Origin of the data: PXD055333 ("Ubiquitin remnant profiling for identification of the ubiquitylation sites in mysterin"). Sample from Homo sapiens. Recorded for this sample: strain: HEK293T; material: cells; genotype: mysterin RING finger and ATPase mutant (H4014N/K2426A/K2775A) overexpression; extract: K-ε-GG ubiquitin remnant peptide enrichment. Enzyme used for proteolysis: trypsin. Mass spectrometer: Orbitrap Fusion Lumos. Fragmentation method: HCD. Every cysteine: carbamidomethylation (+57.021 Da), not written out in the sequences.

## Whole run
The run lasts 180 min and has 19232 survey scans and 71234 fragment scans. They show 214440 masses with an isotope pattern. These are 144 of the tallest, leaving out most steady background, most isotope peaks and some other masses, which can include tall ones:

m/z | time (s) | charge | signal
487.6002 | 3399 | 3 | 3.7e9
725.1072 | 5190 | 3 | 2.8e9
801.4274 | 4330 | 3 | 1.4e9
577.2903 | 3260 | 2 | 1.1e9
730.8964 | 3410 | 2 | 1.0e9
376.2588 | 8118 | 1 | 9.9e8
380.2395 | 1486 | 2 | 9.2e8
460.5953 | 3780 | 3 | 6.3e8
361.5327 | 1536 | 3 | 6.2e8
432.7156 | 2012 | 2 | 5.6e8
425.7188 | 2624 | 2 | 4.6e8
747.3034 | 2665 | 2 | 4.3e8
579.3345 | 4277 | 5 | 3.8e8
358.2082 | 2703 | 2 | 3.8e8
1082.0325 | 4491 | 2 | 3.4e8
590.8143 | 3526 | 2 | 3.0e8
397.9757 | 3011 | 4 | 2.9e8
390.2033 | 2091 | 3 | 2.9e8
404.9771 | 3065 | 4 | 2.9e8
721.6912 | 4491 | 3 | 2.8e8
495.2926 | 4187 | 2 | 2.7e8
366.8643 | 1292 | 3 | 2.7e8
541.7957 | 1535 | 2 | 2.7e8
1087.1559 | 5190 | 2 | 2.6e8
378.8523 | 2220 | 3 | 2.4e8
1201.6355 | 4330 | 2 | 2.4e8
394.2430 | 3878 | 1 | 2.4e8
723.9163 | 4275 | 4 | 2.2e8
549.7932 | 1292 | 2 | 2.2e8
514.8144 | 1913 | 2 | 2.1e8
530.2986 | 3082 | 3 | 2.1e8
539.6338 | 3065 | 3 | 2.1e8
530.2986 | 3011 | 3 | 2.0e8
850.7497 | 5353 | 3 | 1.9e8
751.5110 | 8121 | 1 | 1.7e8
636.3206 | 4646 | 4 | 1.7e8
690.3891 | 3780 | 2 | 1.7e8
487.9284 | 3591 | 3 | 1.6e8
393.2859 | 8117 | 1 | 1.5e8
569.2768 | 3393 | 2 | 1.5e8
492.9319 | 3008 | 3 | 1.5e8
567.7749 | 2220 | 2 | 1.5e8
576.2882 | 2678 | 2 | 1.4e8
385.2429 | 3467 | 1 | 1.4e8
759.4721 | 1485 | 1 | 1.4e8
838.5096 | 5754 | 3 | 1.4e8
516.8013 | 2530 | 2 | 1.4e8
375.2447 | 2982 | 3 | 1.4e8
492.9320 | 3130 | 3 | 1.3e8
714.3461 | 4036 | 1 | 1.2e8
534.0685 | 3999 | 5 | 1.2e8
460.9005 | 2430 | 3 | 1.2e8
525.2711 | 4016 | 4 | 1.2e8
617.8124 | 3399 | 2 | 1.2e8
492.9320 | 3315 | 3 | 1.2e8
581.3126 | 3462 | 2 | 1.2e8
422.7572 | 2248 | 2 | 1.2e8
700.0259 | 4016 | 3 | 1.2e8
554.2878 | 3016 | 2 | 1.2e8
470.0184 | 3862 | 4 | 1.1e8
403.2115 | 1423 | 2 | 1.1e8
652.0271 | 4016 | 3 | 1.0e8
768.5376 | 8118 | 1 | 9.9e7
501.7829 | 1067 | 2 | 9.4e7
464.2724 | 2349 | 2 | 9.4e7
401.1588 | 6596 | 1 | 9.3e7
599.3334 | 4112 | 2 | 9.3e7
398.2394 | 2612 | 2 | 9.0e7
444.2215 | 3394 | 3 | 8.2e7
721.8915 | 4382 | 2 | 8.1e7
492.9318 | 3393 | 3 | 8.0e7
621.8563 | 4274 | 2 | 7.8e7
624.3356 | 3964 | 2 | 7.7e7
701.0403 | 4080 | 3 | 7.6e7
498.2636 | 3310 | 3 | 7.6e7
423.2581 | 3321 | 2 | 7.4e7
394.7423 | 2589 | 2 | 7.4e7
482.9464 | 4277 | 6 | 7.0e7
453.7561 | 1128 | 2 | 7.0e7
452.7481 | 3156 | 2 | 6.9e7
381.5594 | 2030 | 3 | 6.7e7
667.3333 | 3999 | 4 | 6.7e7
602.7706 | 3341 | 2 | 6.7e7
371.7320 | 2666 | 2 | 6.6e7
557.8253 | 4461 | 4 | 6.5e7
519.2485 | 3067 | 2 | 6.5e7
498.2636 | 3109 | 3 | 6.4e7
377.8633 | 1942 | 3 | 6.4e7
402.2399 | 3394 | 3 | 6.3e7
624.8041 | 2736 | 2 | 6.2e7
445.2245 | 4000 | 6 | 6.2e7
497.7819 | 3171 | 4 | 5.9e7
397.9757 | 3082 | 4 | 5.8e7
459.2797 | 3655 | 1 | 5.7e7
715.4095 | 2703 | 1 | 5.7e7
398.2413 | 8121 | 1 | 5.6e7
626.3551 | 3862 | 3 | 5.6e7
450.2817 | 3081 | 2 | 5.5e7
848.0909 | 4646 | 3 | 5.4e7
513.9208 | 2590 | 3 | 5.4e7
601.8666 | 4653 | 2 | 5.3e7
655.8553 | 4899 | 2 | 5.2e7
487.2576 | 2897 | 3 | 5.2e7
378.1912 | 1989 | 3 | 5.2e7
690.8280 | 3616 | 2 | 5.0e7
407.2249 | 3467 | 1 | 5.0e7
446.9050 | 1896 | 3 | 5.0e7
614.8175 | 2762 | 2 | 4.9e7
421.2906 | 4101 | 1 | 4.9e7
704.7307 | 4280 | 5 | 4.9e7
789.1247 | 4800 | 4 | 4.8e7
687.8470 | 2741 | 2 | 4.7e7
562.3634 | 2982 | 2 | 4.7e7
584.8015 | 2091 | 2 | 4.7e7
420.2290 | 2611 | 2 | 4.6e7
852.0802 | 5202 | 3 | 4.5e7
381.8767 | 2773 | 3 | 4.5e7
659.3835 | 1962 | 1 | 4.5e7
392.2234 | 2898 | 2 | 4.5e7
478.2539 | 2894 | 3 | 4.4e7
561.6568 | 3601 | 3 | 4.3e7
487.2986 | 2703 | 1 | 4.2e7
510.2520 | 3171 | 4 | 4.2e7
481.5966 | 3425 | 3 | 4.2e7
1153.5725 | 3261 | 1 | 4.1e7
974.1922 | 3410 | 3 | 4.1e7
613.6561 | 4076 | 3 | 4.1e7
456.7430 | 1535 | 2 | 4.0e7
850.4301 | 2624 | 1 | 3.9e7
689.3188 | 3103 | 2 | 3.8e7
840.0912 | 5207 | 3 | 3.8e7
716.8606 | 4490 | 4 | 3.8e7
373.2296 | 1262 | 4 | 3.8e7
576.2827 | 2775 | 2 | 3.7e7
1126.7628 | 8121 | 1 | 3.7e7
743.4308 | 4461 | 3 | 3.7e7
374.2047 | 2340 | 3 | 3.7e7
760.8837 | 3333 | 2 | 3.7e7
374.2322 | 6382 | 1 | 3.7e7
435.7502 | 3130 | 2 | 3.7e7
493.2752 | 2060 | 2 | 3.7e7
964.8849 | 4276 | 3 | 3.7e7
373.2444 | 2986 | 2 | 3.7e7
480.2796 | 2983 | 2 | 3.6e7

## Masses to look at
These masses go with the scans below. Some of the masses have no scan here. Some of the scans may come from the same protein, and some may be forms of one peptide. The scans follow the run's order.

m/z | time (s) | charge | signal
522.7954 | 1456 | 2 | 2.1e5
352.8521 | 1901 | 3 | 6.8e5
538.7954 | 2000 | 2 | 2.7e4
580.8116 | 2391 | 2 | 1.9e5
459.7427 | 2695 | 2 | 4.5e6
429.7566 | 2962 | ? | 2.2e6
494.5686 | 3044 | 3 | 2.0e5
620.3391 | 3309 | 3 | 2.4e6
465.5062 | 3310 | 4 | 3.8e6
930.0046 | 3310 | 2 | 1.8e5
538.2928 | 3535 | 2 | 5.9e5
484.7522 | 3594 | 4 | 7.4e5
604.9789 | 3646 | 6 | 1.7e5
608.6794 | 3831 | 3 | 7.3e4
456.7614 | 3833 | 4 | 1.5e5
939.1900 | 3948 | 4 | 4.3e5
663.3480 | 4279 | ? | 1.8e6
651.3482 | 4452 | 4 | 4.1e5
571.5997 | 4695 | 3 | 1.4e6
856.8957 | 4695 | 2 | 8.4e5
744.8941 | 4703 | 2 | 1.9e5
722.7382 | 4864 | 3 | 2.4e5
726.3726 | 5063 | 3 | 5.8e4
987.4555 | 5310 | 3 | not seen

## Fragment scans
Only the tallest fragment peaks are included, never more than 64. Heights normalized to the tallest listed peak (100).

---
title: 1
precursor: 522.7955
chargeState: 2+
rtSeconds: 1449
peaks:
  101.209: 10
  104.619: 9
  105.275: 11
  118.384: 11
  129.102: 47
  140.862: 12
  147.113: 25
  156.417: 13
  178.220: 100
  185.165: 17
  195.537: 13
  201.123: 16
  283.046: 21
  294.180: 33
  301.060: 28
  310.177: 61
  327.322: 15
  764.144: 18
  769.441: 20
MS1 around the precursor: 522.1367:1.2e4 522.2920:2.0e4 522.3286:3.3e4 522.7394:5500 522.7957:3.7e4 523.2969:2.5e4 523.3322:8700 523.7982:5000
Interpretation: not identified

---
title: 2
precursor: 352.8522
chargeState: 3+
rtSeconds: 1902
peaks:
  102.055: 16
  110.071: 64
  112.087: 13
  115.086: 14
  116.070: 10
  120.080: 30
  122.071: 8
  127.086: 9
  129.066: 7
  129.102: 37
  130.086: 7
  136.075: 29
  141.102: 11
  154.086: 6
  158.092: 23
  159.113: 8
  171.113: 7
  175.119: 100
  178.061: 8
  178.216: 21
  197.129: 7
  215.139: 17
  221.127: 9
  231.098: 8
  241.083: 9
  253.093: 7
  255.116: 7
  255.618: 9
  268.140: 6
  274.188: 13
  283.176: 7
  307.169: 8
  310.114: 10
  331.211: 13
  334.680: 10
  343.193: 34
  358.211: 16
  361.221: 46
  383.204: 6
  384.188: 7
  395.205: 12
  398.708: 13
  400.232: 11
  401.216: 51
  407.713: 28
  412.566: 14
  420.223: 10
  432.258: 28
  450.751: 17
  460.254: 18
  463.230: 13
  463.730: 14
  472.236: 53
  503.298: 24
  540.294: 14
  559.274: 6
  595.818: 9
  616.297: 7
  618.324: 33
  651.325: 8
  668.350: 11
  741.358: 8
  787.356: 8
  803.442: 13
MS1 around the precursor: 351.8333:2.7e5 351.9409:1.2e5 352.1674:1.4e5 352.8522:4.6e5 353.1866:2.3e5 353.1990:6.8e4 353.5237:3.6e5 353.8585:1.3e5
Interpretation: LEEQRPER (95%)
Peak identities: 175.119 (y1) | 401.216 (y3) | 343.193 (y5^2+) | 407.713 (y6^2+) | 472.236 (y7^2+) | 158.092 (y1-NH3) | 383.204 (y3-H2O) | 384.188 (y3-NH3) | 540.294 (y4-NH3) | 668.350 (y5-NH3) | 334.680 (y5-NH3^2+) | 398.708 (y6-H2O^2+) | 463.230 (y7-H2O^2+) | 215.139 (a2) | 102.055 (E immonium) | 112.087 (R-NH3 immonium) | 463.730 (y7-H2O^2+ iso1)

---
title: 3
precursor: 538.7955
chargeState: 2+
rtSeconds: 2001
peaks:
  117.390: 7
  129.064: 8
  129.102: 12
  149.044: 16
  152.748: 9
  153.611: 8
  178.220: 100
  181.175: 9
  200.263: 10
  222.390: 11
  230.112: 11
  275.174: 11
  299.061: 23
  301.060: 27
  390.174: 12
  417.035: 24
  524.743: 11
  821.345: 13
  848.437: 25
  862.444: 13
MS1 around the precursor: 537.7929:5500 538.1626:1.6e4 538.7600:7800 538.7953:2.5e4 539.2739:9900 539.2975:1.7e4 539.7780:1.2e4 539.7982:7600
Interpretation: not identified

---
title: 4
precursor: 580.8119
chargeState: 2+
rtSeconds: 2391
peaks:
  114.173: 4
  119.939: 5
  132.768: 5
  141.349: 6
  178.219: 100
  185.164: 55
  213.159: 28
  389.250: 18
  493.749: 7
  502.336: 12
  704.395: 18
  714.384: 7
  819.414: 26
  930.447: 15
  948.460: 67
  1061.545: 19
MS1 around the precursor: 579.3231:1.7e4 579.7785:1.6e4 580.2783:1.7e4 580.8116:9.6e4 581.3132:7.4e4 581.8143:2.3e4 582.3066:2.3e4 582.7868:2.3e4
Interpretation: VLEDSDLK[GG]K (80%); else VLEDSDLKK[GG] (20%)
Peak identities, taking the likeliest candidate: 389.250 (y2) | 502.336 (y3) | 704.395 (y5) | 819.414 (y6) | 948.460 (y7) | 1061.545 (y8) | 213.159 (b2) | 930.447 (y7-H2O) | 185.164 (a2)

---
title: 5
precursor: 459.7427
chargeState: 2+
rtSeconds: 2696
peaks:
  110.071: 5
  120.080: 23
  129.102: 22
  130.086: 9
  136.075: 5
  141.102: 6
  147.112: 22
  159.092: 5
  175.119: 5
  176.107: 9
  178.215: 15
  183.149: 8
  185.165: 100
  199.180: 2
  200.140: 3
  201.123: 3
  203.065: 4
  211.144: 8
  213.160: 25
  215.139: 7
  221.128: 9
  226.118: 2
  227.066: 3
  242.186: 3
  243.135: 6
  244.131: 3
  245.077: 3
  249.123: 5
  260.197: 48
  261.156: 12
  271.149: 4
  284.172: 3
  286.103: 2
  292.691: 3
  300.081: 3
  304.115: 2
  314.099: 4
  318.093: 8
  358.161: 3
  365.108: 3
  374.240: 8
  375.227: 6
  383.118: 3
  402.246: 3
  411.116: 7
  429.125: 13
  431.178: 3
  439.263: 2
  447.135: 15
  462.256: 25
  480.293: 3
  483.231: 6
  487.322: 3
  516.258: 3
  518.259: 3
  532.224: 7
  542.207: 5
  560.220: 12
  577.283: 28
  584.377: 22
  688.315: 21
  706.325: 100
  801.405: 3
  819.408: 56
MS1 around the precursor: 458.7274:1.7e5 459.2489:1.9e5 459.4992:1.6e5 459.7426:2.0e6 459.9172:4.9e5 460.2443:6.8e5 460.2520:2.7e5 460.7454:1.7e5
Interpretation: VLEDSDLK (99%)
Peak identities: 147.112 (y1) | 260.197 (y2) | 375.227 (y3) | 462.256 (y4) | 577.283 (y5) | 706.325 (y6) | 819.408 (y7) | 213.160 (b2) | 129.102 (y1-H2O) | 130.086 (y1-NH3) | 242.186 (y2-H2O) | 688.315 (y6-H2O) | 801.405 (y7-H2O) | 185.165 (a2) | 203.065 (internal DS) | 215.139 (internal LE-CO) | 227.066 (internal ED-H2O) | 243.135 (internal LE) | 245.077 (internal ED) | 300.081 (internal DSD-H2O) | 318.093 (internal DSD) | 358.161 (internal LED) | 431.178 (internal DSDL) | 447.135 (internal EDSD)

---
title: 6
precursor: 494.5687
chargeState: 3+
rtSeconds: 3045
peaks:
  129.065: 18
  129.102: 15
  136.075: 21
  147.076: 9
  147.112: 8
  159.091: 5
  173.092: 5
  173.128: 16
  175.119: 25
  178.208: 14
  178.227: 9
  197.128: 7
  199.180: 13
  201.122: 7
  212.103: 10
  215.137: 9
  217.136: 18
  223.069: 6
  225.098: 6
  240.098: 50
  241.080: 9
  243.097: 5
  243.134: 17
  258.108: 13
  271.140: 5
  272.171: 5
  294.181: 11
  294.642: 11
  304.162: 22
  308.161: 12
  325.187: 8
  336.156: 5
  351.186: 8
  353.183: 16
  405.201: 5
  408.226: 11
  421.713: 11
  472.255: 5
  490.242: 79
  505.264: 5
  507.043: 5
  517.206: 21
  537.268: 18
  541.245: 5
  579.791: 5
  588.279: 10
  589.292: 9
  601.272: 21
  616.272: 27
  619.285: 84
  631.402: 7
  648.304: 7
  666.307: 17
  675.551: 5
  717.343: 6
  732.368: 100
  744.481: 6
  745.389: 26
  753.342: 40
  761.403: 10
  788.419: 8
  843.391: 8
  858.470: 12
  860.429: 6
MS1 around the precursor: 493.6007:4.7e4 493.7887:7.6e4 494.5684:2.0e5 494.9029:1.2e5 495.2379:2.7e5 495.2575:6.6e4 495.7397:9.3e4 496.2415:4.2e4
Interpretation: YSHEVLSEENFK (99%)
Peak identities: 147.112 (y1) | 294.181 (y2) | 408.226 (y3) | 537.268 (y4) | 666.307 (y5) | 753.342 (y6) | 517.206 (b4) | 616.272 (b5) | 129.102 (y1-H2O) | 648.304 (y5-H2O) | 588.279 (a5) | 136.075 (Y immonium)

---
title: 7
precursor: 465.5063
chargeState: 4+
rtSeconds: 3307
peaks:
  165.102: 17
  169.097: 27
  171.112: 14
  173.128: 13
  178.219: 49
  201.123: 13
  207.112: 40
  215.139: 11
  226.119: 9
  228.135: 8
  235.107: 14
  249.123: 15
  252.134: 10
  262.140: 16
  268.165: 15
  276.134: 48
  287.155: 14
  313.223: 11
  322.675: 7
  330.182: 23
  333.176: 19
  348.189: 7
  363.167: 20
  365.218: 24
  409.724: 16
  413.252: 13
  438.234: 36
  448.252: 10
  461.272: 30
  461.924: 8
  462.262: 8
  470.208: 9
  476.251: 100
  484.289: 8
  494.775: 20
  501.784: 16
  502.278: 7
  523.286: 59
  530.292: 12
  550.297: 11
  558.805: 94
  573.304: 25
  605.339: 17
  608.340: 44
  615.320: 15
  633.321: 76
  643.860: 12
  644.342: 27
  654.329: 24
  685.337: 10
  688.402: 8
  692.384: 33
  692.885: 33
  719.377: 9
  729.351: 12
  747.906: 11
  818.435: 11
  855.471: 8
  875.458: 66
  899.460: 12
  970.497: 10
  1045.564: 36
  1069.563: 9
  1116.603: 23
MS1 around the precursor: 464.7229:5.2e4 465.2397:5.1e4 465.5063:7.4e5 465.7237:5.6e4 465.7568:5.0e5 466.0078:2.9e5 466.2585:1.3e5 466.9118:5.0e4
Interpretation: ISFQPAVAGIK[GG]GDKADK (99%)
Peak identities: 262.140 (y2) | 333.176 (y3) | 461.272 (y4) | 633.321 (y6) | 875.458 (y7) | 438.234 (y7^2+) | 494.775 (y8^2+) | 330.182 (y8^3+) | 1045.564 (y9) | 523.286 (y9^2+) | 1116.603 (y10) | 558.805 (y10^2+) | 608.340 (y11^2+) | 643.860 (y12^2+) | 692.384 (y13^2+) | 461.924 (y13^3+) | 201.123 (b2) | 348.189 (b3) | 476.251 (b4) | 573.304 (b5) | 644.342 (b6) | 550.297 (y10-NH3^2+) | 747.906 (y14-NH3^2+) | 605.339 (b11-NH3^2+) | 173.128 (a2) | 169.097 (internal PA) | 171.112 (internal AV) | 207.112 (internal SF-CO) | 226.119 (internal QP) | 228.135 (internal VAG) | 235.107 (internal SF) | 268.165 (internal PAV) | 276.134 (internal FQ) | 363.167 (internal SFQ) | 413.252 (internal GIK[GG]) | 484.289 (internal AGIK[GG]) | 462.262 (y13^3+ iso1) | 692.885 (y13^2+ iso1)

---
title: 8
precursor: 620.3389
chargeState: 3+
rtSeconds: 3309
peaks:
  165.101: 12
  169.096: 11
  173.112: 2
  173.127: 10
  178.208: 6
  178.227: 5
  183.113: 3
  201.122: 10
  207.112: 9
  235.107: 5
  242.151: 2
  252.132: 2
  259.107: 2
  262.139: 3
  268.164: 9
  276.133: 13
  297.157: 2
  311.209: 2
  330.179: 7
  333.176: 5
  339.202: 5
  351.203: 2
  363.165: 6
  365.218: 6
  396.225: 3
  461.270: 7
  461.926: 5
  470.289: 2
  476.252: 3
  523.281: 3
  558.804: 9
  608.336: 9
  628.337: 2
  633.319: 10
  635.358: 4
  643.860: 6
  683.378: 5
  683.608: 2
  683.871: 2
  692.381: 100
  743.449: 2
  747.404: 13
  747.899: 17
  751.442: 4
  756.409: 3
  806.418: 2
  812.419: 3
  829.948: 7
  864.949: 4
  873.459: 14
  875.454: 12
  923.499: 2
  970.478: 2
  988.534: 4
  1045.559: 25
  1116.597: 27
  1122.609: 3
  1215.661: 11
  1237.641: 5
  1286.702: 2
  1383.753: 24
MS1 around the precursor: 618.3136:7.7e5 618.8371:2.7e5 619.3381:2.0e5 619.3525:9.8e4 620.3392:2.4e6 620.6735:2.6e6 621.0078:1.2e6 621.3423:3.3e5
The same neutral mass as scan 7, in a different charge state and at about the same time. Recurring here: scan 7's y7, y9, y9^2+, y10, y10^2+, y11^2+, y12^2+ and y13^2+.
Interpretation: ISFQPAVAGIK[GG]GDKADK (99%)
Peak identities: 262.139 (y2) | 333.176 (y3) | 461.270 (y4) | 633.319 (y6) | 875.454 (y7) | 988.534 (y8) | 1045.559 (y9) | 523.281 (y9^2+) | 1116.597 (y10) | 558.804 (y10^2+) | 1215.661 (y11) | 608.336 (y11^2+) | 1286.702 (y12) | 643.860 (y12^2+) | 1383.753 (y13) | 692.381 (y13^2+) | 756.409 (y14^2+) | 829.948 (y15^2+) | 873.459 (y16^2+) | 201.122 (b2) | 476.252 (b4) | 683.378 (y13-H2O^2+) | 683.871 (y13-NH3^2+) | 747.404 (y14-H2O^2+) | 747.899 (y14-NH3^2+) | 864.949 (y16-NH3^2+) | 183.113 (b2-H2O) | 330.179 (b3-H2O) | 173.127 (a2) | 169.096 (internal PA) | 207.112 (internal SF-CO) | 235.107 (internal SF) | 242.151 (internal AVA) | 268.164 (internal PAV) | 276.133 (internal FQ) | 297.157 (internal QPA) | 339.202 (internal PAVA) | 363.165 (internal SFQ) | 396.225 (internal QPAV)

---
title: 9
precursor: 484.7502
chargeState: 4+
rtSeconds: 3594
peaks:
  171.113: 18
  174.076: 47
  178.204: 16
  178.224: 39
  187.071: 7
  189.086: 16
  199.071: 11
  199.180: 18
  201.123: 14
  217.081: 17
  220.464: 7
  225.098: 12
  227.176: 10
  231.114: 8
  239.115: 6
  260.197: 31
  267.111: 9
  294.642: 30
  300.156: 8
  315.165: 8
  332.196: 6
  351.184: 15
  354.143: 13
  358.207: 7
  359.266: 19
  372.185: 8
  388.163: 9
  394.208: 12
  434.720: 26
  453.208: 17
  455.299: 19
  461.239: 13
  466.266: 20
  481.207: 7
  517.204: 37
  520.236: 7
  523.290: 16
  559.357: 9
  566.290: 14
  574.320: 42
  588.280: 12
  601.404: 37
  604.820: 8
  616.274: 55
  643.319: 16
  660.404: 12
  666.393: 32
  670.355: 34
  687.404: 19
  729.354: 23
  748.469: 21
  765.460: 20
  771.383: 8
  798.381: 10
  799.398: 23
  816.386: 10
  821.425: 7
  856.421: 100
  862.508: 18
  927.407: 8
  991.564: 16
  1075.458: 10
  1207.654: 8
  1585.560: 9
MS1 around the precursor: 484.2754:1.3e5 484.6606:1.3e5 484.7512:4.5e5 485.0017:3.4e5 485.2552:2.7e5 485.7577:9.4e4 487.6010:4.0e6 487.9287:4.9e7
Against scan 6, this peptide measures about 454.29 Da heavier. Recurring here: scan 6's b4 and b5. Moved by the same mass: scan 6's y1 to 601.404 (y4 here), y2 to 748.469 (y5 here), y3 to 862.508 (y6 here), y4 to 991.564 (y7 here), y6 to 1207.654 (y9 here).
Interpretation: YSHEVLSEENFK[GG]VLK (99%)
Peak identities: 260.197 (y2) | 359.266 (y3) | 601.404 (y4) | 748.469 (y5) | 862.508 (y6) | 991.564 (y7) | 1207.654 (y9) | 388.163 (b3) | 517.204 (b4) | 616.274 (b5) | 729.354 (b6) | 816.386 (b7) | 798.381 (b7-H2O) | 927.407 (b8-H2O) | 588.280 (a5) | 354.143 (internal SHE) | 453.208 (internal SHEV) | 455.299 (internal K[GG]VL)

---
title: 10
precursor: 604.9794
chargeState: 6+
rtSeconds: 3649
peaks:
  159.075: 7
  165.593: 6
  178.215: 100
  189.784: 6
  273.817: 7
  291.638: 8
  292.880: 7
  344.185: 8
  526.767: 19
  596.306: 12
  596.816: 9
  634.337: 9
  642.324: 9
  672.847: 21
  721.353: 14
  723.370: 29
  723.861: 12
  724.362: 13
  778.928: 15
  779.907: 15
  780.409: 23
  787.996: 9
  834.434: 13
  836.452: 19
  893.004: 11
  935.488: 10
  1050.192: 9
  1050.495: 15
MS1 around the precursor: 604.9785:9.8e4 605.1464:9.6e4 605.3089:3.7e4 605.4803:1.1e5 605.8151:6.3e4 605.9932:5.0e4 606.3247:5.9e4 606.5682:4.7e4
Interpretation: GDK[GG]ADKASASAPAPASATEILLTPAREEQPPQHR (30%); else GDKADK[GG]ASASAPAPASATEILLTPAREEQPPQHR (30%)
Peak identities, taking the likeliest candidate: 634.337 (y5) | 672.847 (y11^2+) | 723.370 (y12^2+) | 779.907 (y13^2+) | 836.452 (y14^2+) | 893.004 (y15^2+) | 344.185 (internal TEI) | 780.409 (y13^2+ iso1)

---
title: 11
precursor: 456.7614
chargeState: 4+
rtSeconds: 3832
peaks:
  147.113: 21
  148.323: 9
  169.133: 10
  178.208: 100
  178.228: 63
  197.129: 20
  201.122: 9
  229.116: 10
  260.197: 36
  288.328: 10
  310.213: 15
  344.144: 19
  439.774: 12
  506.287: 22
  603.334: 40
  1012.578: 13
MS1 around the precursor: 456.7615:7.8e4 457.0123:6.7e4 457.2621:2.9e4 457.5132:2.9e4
Interpretation: KLLSSDRNPPIDDLIK (90%)
Peak identities: 147.113 (y1) | 260.197 (y2) | 603.334 (y5) | 506.287 (b9^2+) | 169.133 (b3-H2O^2+) | 344.144 (internal IDD)

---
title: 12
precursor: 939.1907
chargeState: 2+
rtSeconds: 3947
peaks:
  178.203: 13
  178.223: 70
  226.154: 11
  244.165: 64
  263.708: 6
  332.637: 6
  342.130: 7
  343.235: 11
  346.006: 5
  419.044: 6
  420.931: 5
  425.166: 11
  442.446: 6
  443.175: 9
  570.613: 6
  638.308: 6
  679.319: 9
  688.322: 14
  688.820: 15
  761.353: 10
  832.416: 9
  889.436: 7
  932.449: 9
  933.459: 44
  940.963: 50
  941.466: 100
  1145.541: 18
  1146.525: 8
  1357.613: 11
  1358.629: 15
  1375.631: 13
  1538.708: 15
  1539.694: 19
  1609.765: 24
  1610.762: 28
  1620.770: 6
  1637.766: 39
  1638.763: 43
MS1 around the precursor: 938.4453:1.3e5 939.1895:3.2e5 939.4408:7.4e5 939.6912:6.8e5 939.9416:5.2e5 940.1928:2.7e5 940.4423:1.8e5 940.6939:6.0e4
Interpretation: no peptide assigned

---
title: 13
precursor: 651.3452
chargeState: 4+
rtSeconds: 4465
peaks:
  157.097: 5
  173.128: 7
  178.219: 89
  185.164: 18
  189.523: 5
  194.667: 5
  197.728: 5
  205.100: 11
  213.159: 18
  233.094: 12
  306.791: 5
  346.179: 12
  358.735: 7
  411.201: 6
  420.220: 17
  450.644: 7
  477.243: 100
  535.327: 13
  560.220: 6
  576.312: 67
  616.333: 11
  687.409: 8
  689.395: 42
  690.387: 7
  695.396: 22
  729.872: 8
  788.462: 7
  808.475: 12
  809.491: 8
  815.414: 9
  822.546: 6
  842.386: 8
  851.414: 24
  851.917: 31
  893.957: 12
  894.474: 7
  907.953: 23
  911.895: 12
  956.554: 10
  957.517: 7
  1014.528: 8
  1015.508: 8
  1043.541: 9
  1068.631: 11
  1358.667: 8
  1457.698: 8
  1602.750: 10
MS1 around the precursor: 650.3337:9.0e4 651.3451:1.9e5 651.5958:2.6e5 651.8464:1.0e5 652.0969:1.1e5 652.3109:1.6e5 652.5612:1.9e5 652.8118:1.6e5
Interpretation: VLEDSDLK[GG]KSDIDEIVLVGGSTR (45%); else VLEDSDLKK[GG]SDIDEIVLVGGSTR (45%)
Peak identities, taking the likeliest candidate: 420.220 (y4) | 477.243 (y5) | 576.312 (y6) | 689.395 (y7) | 788.462 (y8) | 213.159 (b2) | 1014.528 (b8) | 851.414 (b14^2+) | 907.953 (b15^2+) | 185.164 (a2) | 157.097 (internal VG) | 851.917 (b14^2+ iso1)

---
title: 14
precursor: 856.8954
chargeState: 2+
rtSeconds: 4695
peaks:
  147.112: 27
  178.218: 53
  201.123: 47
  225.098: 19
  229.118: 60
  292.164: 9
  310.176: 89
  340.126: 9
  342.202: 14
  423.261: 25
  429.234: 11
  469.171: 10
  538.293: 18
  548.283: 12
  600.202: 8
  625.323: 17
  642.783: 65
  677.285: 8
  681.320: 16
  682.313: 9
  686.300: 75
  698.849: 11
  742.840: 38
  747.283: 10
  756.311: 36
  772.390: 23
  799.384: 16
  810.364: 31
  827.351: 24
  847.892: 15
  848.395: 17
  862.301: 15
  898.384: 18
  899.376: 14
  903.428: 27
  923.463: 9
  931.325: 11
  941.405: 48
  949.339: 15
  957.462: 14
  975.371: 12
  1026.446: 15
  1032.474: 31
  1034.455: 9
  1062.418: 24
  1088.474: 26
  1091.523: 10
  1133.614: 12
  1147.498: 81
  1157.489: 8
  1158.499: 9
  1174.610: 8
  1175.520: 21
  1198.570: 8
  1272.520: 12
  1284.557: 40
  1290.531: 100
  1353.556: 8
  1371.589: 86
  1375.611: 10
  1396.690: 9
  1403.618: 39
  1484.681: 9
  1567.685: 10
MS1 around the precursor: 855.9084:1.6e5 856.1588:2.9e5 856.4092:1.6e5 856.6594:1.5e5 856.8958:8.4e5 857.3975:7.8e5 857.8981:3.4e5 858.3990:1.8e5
Interpretation: DLISHDEMFSDIYK (99%)
Peak identities: 147.112 (y1) | 310.176 (y2) | 423.261 (y3) | 538.293 (y4) | 625.323 (y5) | 772.390 (y6) | 903.428 (y7) | 1032.474 (y8) | 1147.498 (y9) | 1284.557 (y10) | 642.783 (y10^2+) | 1371.589 (y11) | 686.300 (y11^2+) | 1484.681 (y12) | 742.840 (y12^2+) | 799.384 (y13^2+) | 229.118 (b2) | 342.202 (b3) | 429.234 (b4) | 681.320 (b6) | 810.364 (b7) | 941.405 (b8) | 1088.474 (b9) | 1290.531 (b11) | 1403.618 (b12) | 292.164 (y2-H2O) | 548.283 (b5-H2O) | 1157.489 (b10-H2O) | 1272.520 (b11-H2O) | 201.123 (a2) | 847.892 (prec-H2O^2+) | 225.098 (internal SH) | 340.126 (internal SHD) | 469.171 (internal SHDE) | 848.395 (prec-H2O^2+ iso1) | 1158.499 (b10-H2O iso1)

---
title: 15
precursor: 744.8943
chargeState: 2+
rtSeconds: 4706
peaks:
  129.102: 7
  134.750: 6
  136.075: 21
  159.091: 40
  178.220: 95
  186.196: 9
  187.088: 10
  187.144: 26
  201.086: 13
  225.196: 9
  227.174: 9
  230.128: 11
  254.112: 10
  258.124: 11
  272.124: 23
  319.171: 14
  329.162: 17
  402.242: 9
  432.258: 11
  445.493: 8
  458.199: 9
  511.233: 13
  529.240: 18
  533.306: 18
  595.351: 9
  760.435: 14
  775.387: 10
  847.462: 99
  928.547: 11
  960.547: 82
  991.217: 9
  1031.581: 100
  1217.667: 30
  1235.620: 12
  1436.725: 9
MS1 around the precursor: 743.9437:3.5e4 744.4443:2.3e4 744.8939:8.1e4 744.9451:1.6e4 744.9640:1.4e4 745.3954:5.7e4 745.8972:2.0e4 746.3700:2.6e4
Interpretation: EAAWAISNLTISGR (99%)
Peak identities: 319.171 (y3) | 432.258 (y4) | 533.306 (y5) | 760.435 (y7) | 847.462 (y8) | 960.547 (y9) | 1031.581 (y10) | 1217.667 (y11) | 201.086 (b2) | 272.124 (b3) | 458.199 (b4) | 529.240 (b5) | 254.112 (b3-H2O) | 511.233 (b5-H2O) | 230.128 (internal AW-CO) | 258.124 (internal AW) | 329.162 (internal AAW) | 159.091 (W immonium)

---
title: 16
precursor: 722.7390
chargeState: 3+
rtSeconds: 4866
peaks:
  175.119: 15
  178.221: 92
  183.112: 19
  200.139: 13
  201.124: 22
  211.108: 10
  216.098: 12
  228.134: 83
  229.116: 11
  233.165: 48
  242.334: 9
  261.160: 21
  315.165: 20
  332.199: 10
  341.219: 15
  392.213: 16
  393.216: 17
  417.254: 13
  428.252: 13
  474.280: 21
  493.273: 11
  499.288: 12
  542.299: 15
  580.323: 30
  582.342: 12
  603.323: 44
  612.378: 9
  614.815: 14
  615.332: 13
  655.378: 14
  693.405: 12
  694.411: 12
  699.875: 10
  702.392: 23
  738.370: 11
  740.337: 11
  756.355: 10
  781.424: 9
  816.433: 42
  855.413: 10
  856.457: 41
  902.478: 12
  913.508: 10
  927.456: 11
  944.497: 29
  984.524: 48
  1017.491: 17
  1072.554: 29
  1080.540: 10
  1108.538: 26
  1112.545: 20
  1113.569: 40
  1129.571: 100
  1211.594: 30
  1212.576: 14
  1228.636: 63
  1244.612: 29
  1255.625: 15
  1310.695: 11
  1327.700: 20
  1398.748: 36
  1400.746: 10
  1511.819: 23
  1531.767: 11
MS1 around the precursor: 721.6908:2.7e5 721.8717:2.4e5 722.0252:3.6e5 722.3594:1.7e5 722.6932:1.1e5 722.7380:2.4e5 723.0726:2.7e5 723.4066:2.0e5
Interpretation: INISQVIAVVGQQNVEGK[GG]R (99%)
Peak identities: 175.119 (y1) | 417.254 (y2) | 474.280 (y3) | 603.323 (y4) | 702.392 (y5) | 816.433 (y6) | 944.497 (y7) | 1072.554 (y8) | 1129.571 (y9) | 1228.636 (y10) | 614.815 (y10^2+) | 1327.700 (y11) | 1398.748 (y12) | 699.875 (y12^2+) | 1511.819 (y13) | 913.508 (y16^2+) | 228.134 (b2) | 341.219 (b3) | 428.252 (b4) | 655.378 (b6) | 927.456 (y7-NH3) | 1112.545 (y9-NH3) | 1310.695 (y11-NH3) | 211.108 (b2-NH3) | 200.139 (a2) | 183.112 (internal IS-H2O) | 201.124 (internal IS) | 216.098 (internal SQ) | 229.116 (internal VE) | 315.165 (internal NIS)

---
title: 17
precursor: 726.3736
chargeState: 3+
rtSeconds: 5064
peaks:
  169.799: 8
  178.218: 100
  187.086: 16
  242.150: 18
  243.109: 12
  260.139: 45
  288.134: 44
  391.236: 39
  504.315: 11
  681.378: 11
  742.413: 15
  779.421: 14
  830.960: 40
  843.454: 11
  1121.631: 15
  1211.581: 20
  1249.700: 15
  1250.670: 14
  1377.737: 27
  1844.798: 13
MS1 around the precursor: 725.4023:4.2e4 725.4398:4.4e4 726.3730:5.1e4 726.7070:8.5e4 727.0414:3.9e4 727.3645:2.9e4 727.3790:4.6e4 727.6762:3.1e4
Interpretation: TWNDPSVQQDIK[GG]FLPFK (90%)
Peak identities: 391.236 (y3) | 504.315 (y4) | 1121.631 (y8) | 1249.700 (y9) | 1377.737 (y10) | 830.960 (y13^2+) | 288.134 (b2) | 260.139 (a2)

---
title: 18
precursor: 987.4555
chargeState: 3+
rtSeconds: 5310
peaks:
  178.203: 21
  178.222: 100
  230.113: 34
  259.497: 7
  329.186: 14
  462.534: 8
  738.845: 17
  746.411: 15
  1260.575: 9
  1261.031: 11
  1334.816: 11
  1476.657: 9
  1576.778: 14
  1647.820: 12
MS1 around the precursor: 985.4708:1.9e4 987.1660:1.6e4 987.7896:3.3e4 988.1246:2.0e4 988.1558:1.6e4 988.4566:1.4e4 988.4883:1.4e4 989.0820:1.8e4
Interpretation: TQVIDDESDYFASDSNQWLSK[GG]LER (60%)
Peak identities: 746.411 (y5) | 1576.778 (y12) | 1647.820 (y13) | 230.113 (b2) | 329.186 (b3)

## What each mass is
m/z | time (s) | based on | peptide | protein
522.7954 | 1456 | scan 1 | unknown | -
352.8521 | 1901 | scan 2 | LEEQRPER | TPT1 (or a close relative)
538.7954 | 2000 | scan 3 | unknown | -
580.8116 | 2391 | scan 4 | VLEDSDLK[GG]K (site uncertain) | HSPA5
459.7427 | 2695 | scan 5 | VLEDSDLK | HSPA5
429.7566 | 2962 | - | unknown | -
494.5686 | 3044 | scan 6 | YSHEVLSEENFK | ZC3HAV1
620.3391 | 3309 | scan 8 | ISFQPAVAGIK[GG]GDKADK | ITM2C
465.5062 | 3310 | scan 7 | ISFQPAVAGIK[GG]GDKADK | ITM2C
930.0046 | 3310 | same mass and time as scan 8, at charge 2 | ISFQPAVAGIK[GG]GDKADK | ITM2C
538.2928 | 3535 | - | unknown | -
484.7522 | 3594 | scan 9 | YSHEVLSEENFK[GG]VLK | ZC3HAV1
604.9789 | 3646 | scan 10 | GDK[GG]ADKASASAPAPASATEILLTPAREEQPPQHR (only a guess) | ITM2C, if the peptide is right
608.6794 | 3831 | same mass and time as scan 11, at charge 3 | KLLSSDRNPPIDDLIK | KPNA3 (or a close relative)
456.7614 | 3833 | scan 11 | KLLSSDRNPPIDDLIK | KPNA3 (or a close relative)
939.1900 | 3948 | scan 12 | unknown | -
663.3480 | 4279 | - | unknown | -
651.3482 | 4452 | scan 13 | VLEDSDLK[GG]KSDIDEIVLVGGSTR (site uncertain) | HSPA5
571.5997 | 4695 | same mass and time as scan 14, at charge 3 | DLISHDEMFSDIYK | TPT1
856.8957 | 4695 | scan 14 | DLISHDEMFSDIYK | TPT1
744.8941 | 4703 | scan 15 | EAAWAISNLTISGR | KPNA3 (or a close relative)
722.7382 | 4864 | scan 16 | INISQVIAVVGQQNVEGK[GG]R | POLR2A
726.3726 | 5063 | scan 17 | TWNDPSVQQDIK[GG]FLPFK | HSPA5
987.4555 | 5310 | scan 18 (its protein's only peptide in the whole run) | TQVIDDESDYFASDSNQWLSK[GG]LER (uncertain) | TRIP4, if the peptide is right (rests on one peptide)

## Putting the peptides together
- Scans 2 and 14: 2 peptides of Translationally-controlled tumor protein (TPT1, P13693). These scans cover residues 6-19 and 103-110 of its 172 residues. 1 of the peptides could also come from a close relative.
- Scans 4, 5, 13 and 17: 4 peptides of Endoplasmic reticulum chaperone BiP (HSPA5, P11021). These scans cover residues 102-118 and 345-367 of its 654 residues.
- Scans 6 and 9: 2 peptides of Zinc finger CCCH-type antiviral protein 1 (ZC3HAV1, Q7Z2W4). These scans cover residues 108-122 of its 902 residues.
- Scans 11 and 15: 2 peptides of Importin subunit alpha-4 (KPNA3, O00505). These scans cover residues 97-112 and 387-400 of its 521 residues. Each could also come from a close relative.